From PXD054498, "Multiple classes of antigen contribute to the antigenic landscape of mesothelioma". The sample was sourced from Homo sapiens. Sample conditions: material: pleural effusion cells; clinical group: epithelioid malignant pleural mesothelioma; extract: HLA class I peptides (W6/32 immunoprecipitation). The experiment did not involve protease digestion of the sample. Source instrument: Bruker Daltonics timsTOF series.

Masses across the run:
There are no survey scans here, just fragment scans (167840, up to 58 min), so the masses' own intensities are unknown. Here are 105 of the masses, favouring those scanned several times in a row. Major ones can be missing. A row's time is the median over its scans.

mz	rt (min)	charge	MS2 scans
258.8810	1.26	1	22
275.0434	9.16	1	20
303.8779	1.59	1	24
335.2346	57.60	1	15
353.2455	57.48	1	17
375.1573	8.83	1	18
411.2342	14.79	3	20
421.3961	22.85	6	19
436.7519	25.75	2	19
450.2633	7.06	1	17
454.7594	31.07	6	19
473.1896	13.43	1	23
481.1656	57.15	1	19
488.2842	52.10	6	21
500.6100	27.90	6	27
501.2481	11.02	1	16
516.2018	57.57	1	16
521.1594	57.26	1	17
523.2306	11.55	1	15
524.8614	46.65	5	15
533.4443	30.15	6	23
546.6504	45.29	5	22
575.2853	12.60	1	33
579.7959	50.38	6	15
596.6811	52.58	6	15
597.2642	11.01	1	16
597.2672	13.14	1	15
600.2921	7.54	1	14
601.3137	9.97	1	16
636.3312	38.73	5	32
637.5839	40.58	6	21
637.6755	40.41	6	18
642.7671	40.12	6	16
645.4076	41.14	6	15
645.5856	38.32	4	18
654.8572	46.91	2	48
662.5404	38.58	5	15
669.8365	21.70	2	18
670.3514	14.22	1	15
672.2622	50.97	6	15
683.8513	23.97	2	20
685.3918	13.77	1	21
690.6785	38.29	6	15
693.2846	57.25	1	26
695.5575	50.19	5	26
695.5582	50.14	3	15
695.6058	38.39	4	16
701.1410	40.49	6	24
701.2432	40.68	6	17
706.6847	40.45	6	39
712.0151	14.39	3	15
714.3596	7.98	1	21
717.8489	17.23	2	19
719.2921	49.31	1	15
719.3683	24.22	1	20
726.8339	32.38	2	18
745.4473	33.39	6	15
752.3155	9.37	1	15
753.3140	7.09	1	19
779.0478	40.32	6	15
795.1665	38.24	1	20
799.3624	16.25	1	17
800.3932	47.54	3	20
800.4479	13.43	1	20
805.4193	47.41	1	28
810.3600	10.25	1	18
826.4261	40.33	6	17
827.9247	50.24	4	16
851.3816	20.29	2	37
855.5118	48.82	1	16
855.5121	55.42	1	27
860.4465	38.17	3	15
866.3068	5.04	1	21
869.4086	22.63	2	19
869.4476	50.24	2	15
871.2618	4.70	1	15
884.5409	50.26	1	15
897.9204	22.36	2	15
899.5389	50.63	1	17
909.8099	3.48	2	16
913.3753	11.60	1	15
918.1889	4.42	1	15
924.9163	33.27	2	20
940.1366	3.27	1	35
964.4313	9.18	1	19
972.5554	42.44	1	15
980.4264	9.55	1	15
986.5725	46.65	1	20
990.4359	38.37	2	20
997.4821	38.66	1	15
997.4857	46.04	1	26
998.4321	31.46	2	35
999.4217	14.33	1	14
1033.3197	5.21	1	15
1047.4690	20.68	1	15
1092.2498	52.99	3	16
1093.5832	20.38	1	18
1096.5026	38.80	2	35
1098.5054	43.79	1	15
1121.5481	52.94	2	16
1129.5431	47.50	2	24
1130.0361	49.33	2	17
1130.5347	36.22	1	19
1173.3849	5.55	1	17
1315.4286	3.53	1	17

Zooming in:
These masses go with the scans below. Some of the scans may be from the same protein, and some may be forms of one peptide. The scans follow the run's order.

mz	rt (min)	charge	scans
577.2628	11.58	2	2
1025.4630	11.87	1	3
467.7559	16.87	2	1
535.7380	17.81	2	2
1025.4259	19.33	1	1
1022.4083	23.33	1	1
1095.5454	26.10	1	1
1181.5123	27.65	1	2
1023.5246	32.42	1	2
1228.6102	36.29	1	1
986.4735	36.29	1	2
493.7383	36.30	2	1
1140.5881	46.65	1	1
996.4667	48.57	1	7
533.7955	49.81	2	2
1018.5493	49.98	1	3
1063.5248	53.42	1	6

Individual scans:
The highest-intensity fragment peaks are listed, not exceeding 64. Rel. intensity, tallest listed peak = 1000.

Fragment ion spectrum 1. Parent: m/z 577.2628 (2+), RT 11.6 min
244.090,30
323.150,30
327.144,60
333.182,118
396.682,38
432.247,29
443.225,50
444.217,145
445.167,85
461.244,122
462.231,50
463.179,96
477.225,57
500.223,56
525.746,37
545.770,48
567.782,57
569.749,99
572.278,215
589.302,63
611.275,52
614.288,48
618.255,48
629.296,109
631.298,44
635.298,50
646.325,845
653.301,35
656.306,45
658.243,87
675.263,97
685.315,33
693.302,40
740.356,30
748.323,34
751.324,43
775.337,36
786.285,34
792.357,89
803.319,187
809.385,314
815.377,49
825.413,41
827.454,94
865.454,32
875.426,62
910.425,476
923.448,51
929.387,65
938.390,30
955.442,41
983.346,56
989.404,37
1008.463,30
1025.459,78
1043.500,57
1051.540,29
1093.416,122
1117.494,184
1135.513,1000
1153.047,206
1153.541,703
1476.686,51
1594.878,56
Peptide: QDTYGQQWK
Confidence: 99%
Source protein: Heterogeneous nuclear ribonucleoprotein R (HNRNPR, O43390)
Assigned peaks: 244.090 = b2, 333.182 = y2, 396.682 = y6-NH3++, 444.217 = y3-NH3, 461.244 = y3, 500.223 = GQQW internal, 572.278 = y4-NH3, 589.302 = y4, 629.296 = y5-NH3, 646.325 = y5, 675.263 = b6-H2O, 792.357 = y6-NH3, 803.319 = b7-H2O, 809.385 = y6, 910.425 = y7, 989.404 = b8-H2O, 1025.459 = y8

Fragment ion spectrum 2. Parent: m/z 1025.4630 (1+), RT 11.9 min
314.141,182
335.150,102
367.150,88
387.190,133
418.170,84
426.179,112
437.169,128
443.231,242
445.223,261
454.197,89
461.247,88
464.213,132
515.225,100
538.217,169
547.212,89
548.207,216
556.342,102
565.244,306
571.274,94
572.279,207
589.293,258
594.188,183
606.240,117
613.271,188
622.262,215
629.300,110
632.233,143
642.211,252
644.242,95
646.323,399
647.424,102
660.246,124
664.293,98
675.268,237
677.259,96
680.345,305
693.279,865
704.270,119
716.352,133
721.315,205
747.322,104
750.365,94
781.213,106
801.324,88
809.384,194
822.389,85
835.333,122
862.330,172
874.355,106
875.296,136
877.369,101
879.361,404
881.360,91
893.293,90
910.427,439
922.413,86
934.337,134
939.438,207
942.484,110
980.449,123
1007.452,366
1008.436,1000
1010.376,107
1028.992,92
Compared with scan 1, this peptide measures about 128.06 Da lighter. Shared peaks include that scan's y3, y4, y5, y6 and y7.
Peptide: DTYGQQWK
Confidence: 99%
Source protein: Heterogeneous nuclear ribonucleoprotein R (HNRNPR, O43390)
Assigned peaks: 314.141 = GQQ internal, 437.169 = b4, 443.231 = y3-H2O, 461.247 = y3, 547.212 = b5-H2O, 548.207 = b5-NH3, 572.279 = y4-NH3, 589.293 = y4, 629.300 = y5-NH3, 646.323 = y5, 675.268 = b6-H2O, 693.279 = b6, 809.384 = y6, 862.330 = b7-NH3, 879.361 = b7, 910.427 = y7, 1007.452 = parent-H2O, 1008.436 = parent-NH3

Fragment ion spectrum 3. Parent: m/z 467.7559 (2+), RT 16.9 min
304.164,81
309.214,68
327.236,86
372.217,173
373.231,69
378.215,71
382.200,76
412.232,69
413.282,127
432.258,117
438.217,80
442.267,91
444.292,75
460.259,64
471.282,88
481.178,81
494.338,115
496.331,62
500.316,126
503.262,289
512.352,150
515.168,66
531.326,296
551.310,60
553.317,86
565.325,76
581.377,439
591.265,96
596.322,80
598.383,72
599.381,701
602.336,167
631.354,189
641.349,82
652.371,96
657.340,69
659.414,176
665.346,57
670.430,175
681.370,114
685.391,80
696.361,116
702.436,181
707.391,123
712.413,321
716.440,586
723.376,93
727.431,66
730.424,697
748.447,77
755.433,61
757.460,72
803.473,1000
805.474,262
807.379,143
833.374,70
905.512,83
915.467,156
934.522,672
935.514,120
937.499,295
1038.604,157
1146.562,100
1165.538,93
Peptide: MSGKVKVW
Confidence: 99%
Source protein: Heterogeneous nuclear ribonucleoprotein R (HNRNPR, O43390) (or a close relative)
Assigned peaks: 304.164 = y2, 327.236 = VKV internal, 372.217 = SGKV internal, 413.282 = GKVK internal, 432.258 = y3, 503.262 = b5, 531.326 = y4, 631.354 = b6, 659.414 = y5, 702.436 = a7, 712.413 = b7-H2O, 716.440 = y6, 730.424 = b7, 803.473 = y7, 934.522 = parent, 935.514 = parent isotope

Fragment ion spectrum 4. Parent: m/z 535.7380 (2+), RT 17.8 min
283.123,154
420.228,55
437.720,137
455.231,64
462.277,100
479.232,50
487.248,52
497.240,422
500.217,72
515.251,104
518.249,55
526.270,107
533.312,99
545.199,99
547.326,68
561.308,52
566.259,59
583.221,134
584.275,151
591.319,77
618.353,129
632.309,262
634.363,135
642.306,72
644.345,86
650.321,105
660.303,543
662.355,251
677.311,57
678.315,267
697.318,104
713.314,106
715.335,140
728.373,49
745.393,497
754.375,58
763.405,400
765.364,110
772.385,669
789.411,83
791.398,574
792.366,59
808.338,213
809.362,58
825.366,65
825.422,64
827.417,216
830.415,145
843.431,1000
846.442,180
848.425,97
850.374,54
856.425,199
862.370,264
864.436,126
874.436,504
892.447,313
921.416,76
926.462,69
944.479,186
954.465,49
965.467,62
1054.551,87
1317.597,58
Peptide: AHFGIHEEM
Confidence: 90%
Source protein: Protein arginine N-methyltransferase 1 (PRMT1, Q99873) (or a close relative)
Assigned peaks: 500.217 = y8++, 526.270 = b5, 545.199 = y4, 792.366 = b7, 862.370 = y7, 921.416 = b8

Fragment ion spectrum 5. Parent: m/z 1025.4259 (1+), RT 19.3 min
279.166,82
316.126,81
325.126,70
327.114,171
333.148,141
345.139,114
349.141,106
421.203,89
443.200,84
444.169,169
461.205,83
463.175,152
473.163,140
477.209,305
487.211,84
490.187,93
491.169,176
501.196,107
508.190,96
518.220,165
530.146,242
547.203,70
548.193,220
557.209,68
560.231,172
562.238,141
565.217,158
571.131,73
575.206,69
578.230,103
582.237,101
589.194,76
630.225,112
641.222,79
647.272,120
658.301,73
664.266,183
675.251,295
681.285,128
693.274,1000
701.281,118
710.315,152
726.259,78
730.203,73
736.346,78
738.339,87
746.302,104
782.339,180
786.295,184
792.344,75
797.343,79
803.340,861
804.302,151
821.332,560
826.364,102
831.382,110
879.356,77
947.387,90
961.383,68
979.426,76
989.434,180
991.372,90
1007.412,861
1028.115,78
Compared with scan 1, this peptide measures about 128.09 Da lighter. Moved by the same mass: scan 1's y3 to 333.148 (y2 here), y4 to 461.205 (y3 here), y5 to 518.220 (y4 here), y6 to 681.285 (y5 here), y7 to 782.339 (y6 here).
Peptide: QDTYGQQW
Confidence: 99%
Source protein: Heterogeneous nuclear ribonucleoprotein R (HNRNPR, O43390)
Assigned peaks: 333.148 = y2, 345.139 = b3, 349.141 = YGQ internal, 443.200 = y3-H2O, 461.205 = y3, 490.187 = b4-H2O, 491.169 = b4-NH3, 501.196 = y4-NH3, 508.190 = b4, 518.220 = y4, 547.203 = b5-H2O, 548.193 = b5-NH3, 565.217 = b5, 664.266 = y5-NH3, 675.251 = b6-H2O, 681.285 = y5, 693.274 = b6, 782.339 = y6, 803.340 = b7-H2O, 804.302 = b7-NH3, 821.332 = b7, 879.356 = y7-H2O, 1007.412 = parent-H2O

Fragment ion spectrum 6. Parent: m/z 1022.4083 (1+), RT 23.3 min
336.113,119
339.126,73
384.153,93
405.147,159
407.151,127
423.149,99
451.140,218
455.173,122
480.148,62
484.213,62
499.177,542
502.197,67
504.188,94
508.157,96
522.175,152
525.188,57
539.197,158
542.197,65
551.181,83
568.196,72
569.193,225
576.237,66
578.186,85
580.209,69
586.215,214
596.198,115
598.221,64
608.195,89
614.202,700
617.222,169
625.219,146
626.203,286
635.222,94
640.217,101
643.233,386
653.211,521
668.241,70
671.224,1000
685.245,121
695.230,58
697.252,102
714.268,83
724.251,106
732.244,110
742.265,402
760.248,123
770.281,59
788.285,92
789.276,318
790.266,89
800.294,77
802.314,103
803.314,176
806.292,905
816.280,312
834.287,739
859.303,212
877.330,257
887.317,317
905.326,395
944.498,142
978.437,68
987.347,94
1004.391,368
Peptide: YGYDDGYAV
Confidence: 99%
Source protein: Heterogeneous nuclear ribonucleoprotein R (HNRNPR, O43390)
Assigned peaks: 336.113 = GYD internal, 384.153 = b3, 407.151 = DGYA internal, 451.140 = GYDD internal, 499.177 = b4, 586.215 = a5, 596.198 = b5-H2O, 614.202 = b5, 643.233 = a6, 653.211 = b6-H2O, 671.224 = b6, 802.314 = y7, 806.292 = a7, 816.280 = b7-H2O, 834.287 = b7, 877.330 = a8, 887.317 = b8-H2O, 905.326 = b8, 1004.391 = parent-H2O

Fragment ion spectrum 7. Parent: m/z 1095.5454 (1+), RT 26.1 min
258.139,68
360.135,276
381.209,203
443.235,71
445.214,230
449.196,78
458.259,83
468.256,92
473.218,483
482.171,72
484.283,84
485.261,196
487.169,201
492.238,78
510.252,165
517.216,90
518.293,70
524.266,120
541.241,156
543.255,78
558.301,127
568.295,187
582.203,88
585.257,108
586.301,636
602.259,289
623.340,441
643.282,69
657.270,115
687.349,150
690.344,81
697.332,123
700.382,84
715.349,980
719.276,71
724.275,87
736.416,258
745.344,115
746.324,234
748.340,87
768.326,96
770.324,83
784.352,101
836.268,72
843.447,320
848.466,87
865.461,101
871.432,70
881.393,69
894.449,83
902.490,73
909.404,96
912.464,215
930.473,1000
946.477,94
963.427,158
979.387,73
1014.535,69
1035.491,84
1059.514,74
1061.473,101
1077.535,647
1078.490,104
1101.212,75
Peptide: TEEILEKSF
Confidence: 99%
Source protein: Heterogeneous nuclear ribonucleoprotein R (HNRNPR, O43390)
Assigned peaks: 258.139 = EK internal, 360.135 = b3, 381.209 = y3, 458.259 = LEKS internal, 473.218 = b4, 485.261 = EEIL internal, 492.238 = y4-H2O, 510.252 = y4, 558.301 = a5, 568.295 = b5-H2O, 586.301 = b5, 623.340 = y5, 687.349 = a6, 697.332 = b6-H2O, 715.349 = b6, 736.416 = y6, 843.447 = b7, 865.461 = y7, 912.464 = b8-H2O, 930.473 = b8, 1077.535 = parent-H2O, 1078.490 = parent-NH3

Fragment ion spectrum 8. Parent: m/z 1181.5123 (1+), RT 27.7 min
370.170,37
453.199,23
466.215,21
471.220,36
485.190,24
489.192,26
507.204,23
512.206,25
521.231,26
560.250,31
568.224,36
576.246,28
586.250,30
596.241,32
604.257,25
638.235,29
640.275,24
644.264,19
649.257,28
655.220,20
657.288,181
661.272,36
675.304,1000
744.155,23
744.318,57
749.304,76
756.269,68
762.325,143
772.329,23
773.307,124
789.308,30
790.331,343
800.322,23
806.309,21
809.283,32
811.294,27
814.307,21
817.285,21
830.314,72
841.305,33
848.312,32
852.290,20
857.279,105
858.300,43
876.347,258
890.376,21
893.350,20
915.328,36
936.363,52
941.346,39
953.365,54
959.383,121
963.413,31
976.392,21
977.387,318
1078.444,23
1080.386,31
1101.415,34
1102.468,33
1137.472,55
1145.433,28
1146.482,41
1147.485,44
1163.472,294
Peptide: EVYDPGTNTW
Confidence: 99%
Source protein: Kelch-like protein 3 (KLHL3, Q9UH77)
Assigned peaks: 370.170 = PGTN internal, 471.220 = PGTNT internal, 507.204 = b4, 521.231 = y4, 586.250 = b5-H2O, 604.257 = b5, 657.288 = y6-H2O, 661.272 = b6, 675.304 = y6, 744.318 = b7-H2O, 762.325 = b7, 773.307 = y7-NH3, 790.331 = y7, 936.363 = y8-NH3

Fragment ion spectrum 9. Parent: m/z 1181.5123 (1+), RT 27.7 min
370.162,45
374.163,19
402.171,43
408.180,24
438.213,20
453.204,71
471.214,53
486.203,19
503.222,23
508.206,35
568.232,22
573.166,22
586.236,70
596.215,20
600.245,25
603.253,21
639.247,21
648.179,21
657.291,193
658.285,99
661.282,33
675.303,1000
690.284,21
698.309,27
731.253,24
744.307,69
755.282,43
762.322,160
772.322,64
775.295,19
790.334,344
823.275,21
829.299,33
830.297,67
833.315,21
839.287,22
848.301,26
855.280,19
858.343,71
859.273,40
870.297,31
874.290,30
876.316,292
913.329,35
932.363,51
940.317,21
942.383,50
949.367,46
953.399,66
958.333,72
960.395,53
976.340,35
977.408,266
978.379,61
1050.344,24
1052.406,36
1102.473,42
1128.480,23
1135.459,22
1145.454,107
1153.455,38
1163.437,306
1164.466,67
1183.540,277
The same precursor as scan 8 and at about the same time. Recurring here: that scan's b6, b7, y6 and y7.
Peptide: EVYDPGTNTW
Confidence: 99%
Source protein: Kelch-like protein 3 (KLHL3, Q9UH77)
Assigned peaks: 374.163 = GTNT internal, 402.171 = y3-H2O, 471.214 = PGTNT internal, 503.222 = y4-H2O, 586.236 = b5-H2O, 657.291 = y6-H2O, 658.285 = y6-NH3, 661.282 = b6, 675.303 = y6, 744.307 = b7-H2O, 762.322 = b7, 772.322 = y7-H2O, 790.334 = y7, 858.343 = b8-H2O, 953.399 = y8, 960.395 = b9-NH3, 977.408 = b9, 1164.466 = parent-NH3

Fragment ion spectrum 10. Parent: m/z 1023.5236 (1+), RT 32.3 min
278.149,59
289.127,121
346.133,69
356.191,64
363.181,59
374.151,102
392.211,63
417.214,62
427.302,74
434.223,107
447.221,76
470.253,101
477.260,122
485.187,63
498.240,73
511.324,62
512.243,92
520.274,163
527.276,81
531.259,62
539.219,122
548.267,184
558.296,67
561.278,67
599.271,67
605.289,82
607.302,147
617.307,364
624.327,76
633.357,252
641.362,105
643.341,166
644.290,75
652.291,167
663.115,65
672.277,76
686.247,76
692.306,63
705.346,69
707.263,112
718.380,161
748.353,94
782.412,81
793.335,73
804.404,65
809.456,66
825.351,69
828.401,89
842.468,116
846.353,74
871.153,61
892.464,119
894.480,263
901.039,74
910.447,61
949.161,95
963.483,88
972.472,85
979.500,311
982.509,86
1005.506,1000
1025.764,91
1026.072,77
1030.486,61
Peptide: EIFGTIGMR
Confidence: 99%
Source protein: Protein arginine N-methyltransferase 1 (PRMT1, Q99873)
Assigned peaks: 363.181 = y3, 447.221 = b4, 520.274 = a5, 548.267 = b5, 617.307 = y6-NH3, 643.341 = b6-H2O, 718.380 = b7, 894.480 = y8, 1005.506 = parent-H2O

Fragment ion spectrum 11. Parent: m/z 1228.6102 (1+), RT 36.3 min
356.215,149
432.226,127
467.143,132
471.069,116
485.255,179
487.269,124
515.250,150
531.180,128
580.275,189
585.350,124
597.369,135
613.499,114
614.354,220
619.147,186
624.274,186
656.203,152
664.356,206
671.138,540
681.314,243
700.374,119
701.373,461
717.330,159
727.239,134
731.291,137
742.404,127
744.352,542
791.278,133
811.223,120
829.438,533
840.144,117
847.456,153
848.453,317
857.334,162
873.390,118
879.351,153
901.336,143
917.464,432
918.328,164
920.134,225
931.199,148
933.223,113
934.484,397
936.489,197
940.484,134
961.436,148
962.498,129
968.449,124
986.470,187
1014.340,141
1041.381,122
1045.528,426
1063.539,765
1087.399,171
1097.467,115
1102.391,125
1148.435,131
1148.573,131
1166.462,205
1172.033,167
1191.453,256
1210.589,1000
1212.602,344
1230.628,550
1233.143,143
Peptide: EILEKSFSEF
Confidence: 98%
Source protein: Heterogeneous nuclear ribonucleoprotein R (HNRNPR, O43390)
Assigned peaks: 356.215 = b3, 485.255 = b4, 700.374 = b6, 744.352 = y6, 829.438 = b7-H2O, 847.456 = b7, 873.390 = y7, 917.464 = b8-NH3, 934.484 = b8, 968.449 = y8-H2O, 986.470 = y8, 1045.528 = b9-H2O, 1063.539 = b9, 1210.589 = parent-H2O

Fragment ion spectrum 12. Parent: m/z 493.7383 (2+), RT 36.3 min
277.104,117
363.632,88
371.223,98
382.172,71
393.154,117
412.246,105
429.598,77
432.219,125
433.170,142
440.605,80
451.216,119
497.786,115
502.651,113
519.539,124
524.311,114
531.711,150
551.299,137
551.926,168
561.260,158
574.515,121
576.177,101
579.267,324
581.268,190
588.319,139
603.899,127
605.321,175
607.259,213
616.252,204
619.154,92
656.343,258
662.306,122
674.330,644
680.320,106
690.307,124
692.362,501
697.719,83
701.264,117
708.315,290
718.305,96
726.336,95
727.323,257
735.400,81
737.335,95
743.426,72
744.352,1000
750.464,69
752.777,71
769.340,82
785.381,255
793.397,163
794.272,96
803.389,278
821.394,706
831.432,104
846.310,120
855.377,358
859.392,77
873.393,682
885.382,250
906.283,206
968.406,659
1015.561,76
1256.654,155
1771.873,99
Compared with scan 11, the neutral mass is about 242.14 Da lighter. The peaks in common include that scan's y6 and y7. Moved by the same mass: scan 11's b7 to 605.321 (b5 here), b9 to 821.394 (b7 here).
Peptide: LEKSFSEF
Confidence: 99%
Source protein: Heterogeneous nuclear ribonucleoprotein R (HNRNPR, O43390)
Assigned peaks: 371.223 = b3, 605.321 = b5, 616.252 = y5, 674.330 = b6-H2O, 692.362 = b6, 726.336 = y6-H2O, 727.323 = y6-NH3, 744.352 = y6, 793.397 = a7, 803.389 = b7-H2O, 821.394 = b7, 855.377 = y7-H2O, 873.393 = y7

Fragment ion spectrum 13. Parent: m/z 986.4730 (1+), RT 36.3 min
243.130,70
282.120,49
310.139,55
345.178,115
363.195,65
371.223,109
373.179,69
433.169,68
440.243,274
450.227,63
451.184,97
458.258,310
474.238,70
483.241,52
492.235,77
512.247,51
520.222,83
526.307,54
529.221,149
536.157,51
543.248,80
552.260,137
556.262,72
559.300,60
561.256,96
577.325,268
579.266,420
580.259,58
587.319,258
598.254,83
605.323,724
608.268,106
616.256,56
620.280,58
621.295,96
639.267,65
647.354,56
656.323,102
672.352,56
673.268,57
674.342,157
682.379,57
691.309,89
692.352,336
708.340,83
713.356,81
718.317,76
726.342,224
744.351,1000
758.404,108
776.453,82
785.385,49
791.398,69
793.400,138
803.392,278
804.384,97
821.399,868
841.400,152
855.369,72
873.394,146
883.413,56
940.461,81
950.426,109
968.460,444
Same neutral mass as scan 12, at another charge and at about the same time. The peaks in common include scan 12's b3, b5, b6, b7, y5, y6 and y7.
Peptide: LEKSFSEF
Confidence: 99%
Source protein: Heterogeneous nuclear ribonucleoprotein R (HNRNPR, O43390)
Assigned peaks: 243.130 = b2, 345.178 = EKS internal, 363.195 = KSF internal, 371.223 = b3, 440.243 = b4-H2O, 450.227 = KSFS internal, 451.184 = SFSE internal, 458.258 = b4, 492.235 = EKSF internal, 529.221 = y4, 577.325 = a5, 587.319 = b5-H2O, 598.254 = y5-H2O, 605.323 = b5, 616.256 = y5, 674.342 = b6-H2O, 692.352 = b6, 726.342 = y6-H2O, 744.351 = y6, 793.400 = a7, 803.392 = b7-H2O, 804.384 = b7-NH3, 821.399 = b7, 855.369 = y7-H2O, 873.394 = y7, 968.460 = parent-H2O

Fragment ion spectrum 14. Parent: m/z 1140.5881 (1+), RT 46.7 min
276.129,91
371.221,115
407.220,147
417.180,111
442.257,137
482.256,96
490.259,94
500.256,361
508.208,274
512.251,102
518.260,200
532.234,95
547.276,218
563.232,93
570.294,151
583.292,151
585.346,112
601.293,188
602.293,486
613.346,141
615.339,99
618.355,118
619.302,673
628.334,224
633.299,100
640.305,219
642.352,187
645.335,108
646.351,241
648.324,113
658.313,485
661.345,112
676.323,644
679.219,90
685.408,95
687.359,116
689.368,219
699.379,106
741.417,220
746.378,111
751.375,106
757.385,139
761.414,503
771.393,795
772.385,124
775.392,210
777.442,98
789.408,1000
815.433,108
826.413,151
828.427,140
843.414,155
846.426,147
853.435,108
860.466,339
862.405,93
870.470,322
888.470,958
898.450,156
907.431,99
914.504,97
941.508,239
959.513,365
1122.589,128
Peptide: EIFQTGLVAY
Confidence: 99%
Source protein: Heterogeneous nuclear ribonucleoprotein R (HNRNPR, O43390)
Assigned peaks: 276.129 = FQ internal, 371.221 = TGLV internal, 490.259 = a4, 518.260 = b4, 601.293 = b5-H2O, 619.302 = b5, 648.324 = a6, 658.313 = b6-H2O, 676.323 = b6, 751.375 = y7, 761.414 = a7, 771.393 = b7-H2O, 772.385 = b7-NH3, 789.408 = b7, 870.470 = b8-H2O, 888.470 = b8, 898.450 = y8, 941.508 = b9-H2O, 959.513 = b9, 1122.589 = parent-H2O

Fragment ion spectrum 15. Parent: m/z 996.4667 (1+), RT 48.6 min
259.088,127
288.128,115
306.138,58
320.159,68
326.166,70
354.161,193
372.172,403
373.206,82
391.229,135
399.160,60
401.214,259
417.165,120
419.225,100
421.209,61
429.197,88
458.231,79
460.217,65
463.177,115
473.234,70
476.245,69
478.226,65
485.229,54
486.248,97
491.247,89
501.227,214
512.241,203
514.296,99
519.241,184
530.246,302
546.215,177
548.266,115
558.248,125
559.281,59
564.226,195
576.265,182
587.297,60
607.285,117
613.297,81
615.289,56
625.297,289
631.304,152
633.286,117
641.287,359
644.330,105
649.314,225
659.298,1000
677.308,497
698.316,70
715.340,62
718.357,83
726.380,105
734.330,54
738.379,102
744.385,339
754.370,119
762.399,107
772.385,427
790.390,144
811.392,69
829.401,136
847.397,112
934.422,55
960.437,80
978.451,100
Peptide: EEIFGTIGM
Confidence: 99%
Source protein: Protein arginine N-methyltransferase 1 (PRMT1, Q99873)
Assigned peaks: 259.088 = b2, 288.128 = FGT-H2O internal, 306.138 = FGT internal, 320.159 = y3, 372.172 = b3, 419.225 = IFGT internal, 421.209 = y4, 460.217 = y5-H2O, 478.226 = y5, 491.247 = a4, 501.227 = b4-H2O, 519.241 = b4, 548.266 = a5, 558.248 = b5-H2O, 576.265 = b5, 607.285 = y6-H2O, 625.297 = y6, 649.314 = a6, 659.298 = b6-H2O, 677.308 = b6, 738.379 = y7, 762.399 = a7, 772.385 = b7-H2O, 790.390 = b7, 829.401 = b8-H2O, 847.397 = b8, 978.451 = parent-H2O

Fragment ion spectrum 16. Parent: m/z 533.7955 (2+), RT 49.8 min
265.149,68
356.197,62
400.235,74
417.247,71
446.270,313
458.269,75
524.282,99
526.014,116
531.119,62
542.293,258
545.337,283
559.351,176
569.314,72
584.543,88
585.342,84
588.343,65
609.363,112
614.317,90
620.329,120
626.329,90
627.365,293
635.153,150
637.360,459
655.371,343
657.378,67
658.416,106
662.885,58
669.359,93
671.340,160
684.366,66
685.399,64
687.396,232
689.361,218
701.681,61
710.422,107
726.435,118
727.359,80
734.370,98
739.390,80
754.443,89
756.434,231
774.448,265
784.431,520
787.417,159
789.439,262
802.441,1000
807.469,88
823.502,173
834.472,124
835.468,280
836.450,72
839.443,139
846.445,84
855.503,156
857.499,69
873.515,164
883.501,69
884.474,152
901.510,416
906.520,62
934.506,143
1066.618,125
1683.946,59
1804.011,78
Peptide: ENIKGIFVF
Confidence: 99%
Source protein: Sphingosine-1-phosphate lyase 1 (SGPL1, O95470)
Assigned peaks: 265.149 = y2, 417.247 = GIFV internal, 446.270 = KGIF internal, 524.282 = b5-H2O, 542.293 = b5, 637.360 = b6-H2O, 655.371 = b6, 710.422 = y6, 774.448 = a7, 784.431 = b7-H2O, 802.441 = b7, 823.502 = y7, 873.515 = a8, 883.501 = b8-H2O, 884.474 = b8-NH3, 901.510 = b8

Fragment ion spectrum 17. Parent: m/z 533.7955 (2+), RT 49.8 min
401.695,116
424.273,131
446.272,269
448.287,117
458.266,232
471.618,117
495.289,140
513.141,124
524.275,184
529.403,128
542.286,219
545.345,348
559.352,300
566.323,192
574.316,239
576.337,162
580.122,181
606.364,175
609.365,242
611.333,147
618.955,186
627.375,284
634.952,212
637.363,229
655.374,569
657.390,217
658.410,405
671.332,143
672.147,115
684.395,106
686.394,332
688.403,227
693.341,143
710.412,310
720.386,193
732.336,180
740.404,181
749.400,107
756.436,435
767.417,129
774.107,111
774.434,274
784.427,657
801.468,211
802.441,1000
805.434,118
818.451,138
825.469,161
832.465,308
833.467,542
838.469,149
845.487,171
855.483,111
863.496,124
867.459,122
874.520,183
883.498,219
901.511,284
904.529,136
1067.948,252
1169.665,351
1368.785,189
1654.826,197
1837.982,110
Same precursor as scan 16 and at about the same time. Shared peaks include scan 16's b5, b6, b7, b8 and y6.
Peptide: ENIKGIFVF
Confidence: 99%
Source protein: Sphingosine-1-phosphate lyase 1 (SGPL1, O95470)
Assigned peaks: 446.272 = KGIF internal, 524.275 = b5-H2O, 542.286 = b5, 627.375 = a6, 637.363 = b6-H2O, 655.374 = b6, 710.412 = y6, 784.427 = b7-H2O, 802.441 = b7, 883.498 = b8-H2O, 901.511 = b8

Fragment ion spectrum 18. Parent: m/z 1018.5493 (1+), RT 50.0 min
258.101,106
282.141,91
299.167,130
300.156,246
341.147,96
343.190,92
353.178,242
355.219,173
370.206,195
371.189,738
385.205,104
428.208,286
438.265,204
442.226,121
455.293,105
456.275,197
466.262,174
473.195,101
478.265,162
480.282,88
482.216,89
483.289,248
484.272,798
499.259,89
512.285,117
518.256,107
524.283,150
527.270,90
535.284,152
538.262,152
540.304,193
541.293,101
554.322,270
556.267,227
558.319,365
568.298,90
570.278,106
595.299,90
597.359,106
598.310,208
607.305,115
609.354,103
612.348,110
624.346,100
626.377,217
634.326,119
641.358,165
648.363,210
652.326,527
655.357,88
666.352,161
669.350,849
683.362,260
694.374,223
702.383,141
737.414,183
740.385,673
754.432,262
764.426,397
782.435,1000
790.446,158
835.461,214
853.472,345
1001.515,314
Peptide: EVAAIGQLAF
Confidence: 99%
Source protein: F-box/LRR-repeat protein 18 (FBXL18, Q96ME1)
Assigned peaks: 299.167 = IGQ internal, 300.156 = b3, 343.190 = a4, 370.206 = AIGQ internal, 371.189 = b4, 456.275 = a5, 466.262 = b5-H2O, 478.265 = y4, 484.272 = b5, 518.256 = y5-NH3, 535.284 = y5, 541.293 = b6, 641.358 = a7, 648.363 = y6, 652.326 = b7-NH3, 669.350 = b7, 702.383 = y7-NH3, 754.432 = a8, 764.426 = b8-H2O, 782.435 = b8, 790.446 = y8, 835.461 = b9-H2O, 853.472 = b9, 1001.515 = parent-NH3

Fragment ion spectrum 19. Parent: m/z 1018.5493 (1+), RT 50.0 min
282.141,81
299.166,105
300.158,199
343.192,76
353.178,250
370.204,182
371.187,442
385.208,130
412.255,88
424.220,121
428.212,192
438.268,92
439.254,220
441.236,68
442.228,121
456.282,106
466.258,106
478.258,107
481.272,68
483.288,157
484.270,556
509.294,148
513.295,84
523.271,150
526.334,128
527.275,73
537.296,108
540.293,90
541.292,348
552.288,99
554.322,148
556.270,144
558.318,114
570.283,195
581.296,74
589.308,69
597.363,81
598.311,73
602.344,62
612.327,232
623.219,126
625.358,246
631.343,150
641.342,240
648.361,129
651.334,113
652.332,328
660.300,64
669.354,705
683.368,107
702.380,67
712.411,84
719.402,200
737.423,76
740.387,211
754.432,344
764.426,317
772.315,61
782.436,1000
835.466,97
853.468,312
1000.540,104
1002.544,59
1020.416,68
Same precursor as scan 18 and at about the same time. Shared peaks include that scan's b4, b5, b6, b7, b8, b9, y4 and y6.
Peptide: EVAAIGQLAF
Confidence: 99%
Source protein: F-box/LRR-repeat protein 18 (FBXL18, Q96ME1)
Assigned peaks: 299.166 = IGQ internal, 300.158 = b3, 343.192 = a4, 370.204 = AIGQ internal, 371.187 = b4, 412.255 = IGQL internal, 456.282 = a5, 466.258 = b5-H2O, 478.258 = y4, 484.270 = b5, 513.295 = a6, 523.271 = b6-H2O, 541.292 = b6, 631.343 = y6-NH3, 648.361 = y6, 651.334 = b7-H2O, 652.332 = b7-NH3, 669.354 = b7, 702.380 = y7-NH3, 719.402 = y7, 754.432 = a8, 764.426 = b8-H2O, 782.436 = b8, 835.466 = b9-H2O, 853.468 = b9, 1000.540 = parent-H2O

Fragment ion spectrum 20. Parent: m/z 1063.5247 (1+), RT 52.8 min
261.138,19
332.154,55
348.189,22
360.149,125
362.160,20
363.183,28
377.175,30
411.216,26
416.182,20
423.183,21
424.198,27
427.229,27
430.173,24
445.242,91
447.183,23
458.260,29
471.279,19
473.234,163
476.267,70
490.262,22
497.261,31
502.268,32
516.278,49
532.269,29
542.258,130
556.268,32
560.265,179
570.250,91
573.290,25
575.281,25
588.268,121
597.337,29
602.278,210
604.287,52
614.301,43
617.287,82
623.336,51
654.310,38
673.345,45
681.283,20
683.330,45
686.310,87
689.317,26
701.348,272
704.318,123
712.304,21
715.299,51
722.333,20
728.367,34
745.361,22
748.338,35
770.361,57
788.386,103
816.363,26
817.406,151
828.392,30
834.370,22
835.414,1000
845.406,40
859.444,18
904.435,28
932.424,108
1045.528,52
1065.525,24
Peptide: EVPDFLSGSL
Confidence: 99%
Source protein: Ferredoxin-fold anticodon-binding domain-containing protein 1 (FDXACB1, Q9BRP7)
Assigned peaks: 348.189 = FLS internal, 360.149 = PDF internal, 363.183 = y4, 458.260 = y5-H2O, 473.234 = PDFL internal, 476.267 = y5, 560.265 = a5, 570.250 = b5-H2O, 588.268 = b5, 617.287 = PDFLSG internal, 623.336 = y6, 673.345 = a6, 683.330 = b6-H2O, 701.348 = b6, 770.361 = b7-H2O, 788.386 = b7, 817.406 = y8-H2O, 835.414 = y8, 845.406 = b8, 904.435 = a9, 932.424 = b9, 1045.528 = parent-H2O

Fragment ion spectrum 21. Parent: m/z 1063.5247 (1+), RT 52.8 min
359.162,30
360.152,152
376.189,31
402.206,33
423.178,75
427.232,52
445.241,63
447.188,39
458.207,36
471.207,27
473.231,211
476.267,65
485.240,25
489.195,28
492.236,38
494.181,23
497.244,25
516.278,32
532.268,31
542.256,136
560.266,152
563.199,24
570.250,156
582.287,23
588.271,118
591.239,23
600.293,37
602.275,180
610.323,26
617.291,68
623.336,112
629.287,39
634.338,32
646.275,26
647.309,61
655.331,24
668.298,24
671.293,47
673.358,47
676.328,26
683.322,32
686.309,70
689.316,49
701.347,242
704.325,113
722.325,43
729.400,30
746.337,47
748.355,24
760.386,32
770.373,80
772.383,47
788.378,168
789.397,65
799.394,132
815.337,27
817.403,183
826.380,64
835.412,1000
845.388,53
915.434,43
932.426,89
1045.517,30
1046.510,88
Same precursor as scan 20 and at about the same time. Shared peaks include scan 20's b5, b6, b7, b8, b9, y5, y6 and y8.
Peptide: EVPDFLSGSL
Confidence: 99%
Source protein: Ferredoxin-fold anticodon-binding domain-containing protein 1 (FDXACB1, Q9BRP7)
Assigned peaks: 360.152 = PDF internal, 376.189 = DFL internal, 473.231 = PDFL internal, 476.267 = y5, 560.266 = a5, 570.250 = b5-H2O, 588.271 = b5, 617.291 = PDFLSG internal, 623.336 = y6, 673.358 = a6, 701.347 = b6, 760.386 = a7, 770.373 = b7-H2O, 788.378 = b7, 817.403 = y8-H2O, 835.412 = y8, 845.388 = b8, 932.426 = b9, 1045.517 = parent-H2O, 1046.510 = parent-NH3

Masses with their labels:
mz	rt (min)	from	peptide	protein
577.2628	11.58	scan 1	QDTYGQQWK	HNRNPR
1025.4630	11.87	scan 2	DTYGQQWK	HNRNPR
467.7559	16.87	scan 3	MSGKVKVW	HNRNPR (or a close relative)
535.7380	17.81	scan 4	AHFGIHEEM	PRMT1 (or a close relative)
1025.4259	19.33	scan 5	QDTYGQQW	HNRNPR
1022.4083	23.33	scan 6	YGYDDGYAV	HNRNPR
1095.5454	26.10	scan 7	TEEILEKSF	HNRNPR
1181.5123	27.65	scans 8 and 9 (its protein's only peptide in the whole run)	EVYDPGTNTW	KLHL3 (rests on one peptide)
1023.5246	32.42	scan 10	EIFGTIGMR	PRMT1
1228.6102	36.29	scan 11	EILEKSFSEF	HNRNPR
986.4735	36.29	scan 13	LEKSFSEF	HNRNPR
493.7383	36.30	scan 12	LEKSFSEF	HNRNPR
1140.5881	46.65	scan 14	EIFQTGLVAY	HNRNPR
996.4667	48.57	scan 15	EEIFGTIGM	PRMT1
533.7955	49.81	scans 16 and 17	ENIKGIFVF	SGPL1
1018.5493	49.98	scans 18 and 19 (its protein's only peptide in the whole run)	EVAAIGQLAF	FBXL18 (rests on one peptide)
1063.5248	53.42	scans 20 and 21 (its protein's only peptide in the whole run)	EVPDFLSGSL	FDXACB1 (rests on one peptide)

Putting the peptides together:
- Scans 1, 2, 3, 5, 6, 7, 11, 12, 13 and 14: 9 peptides of Heterogeneous nuclear ribonucleoprotein R (HNRNPR, O43390). These scans cover residues 48-57, 310-317, 353-364, 491-499 and 625-633 of its 633 residues. 1 of the peptides could also come from a close relative.
- Scans 4, 10 and 15: 3 peptides of Protein arginine N-methyltransferase 1 (PRMT1, Q99873). These scans cover residues 58-66 and 329-338 of its 371 residues. 1 of the peptides could also come from a close relative.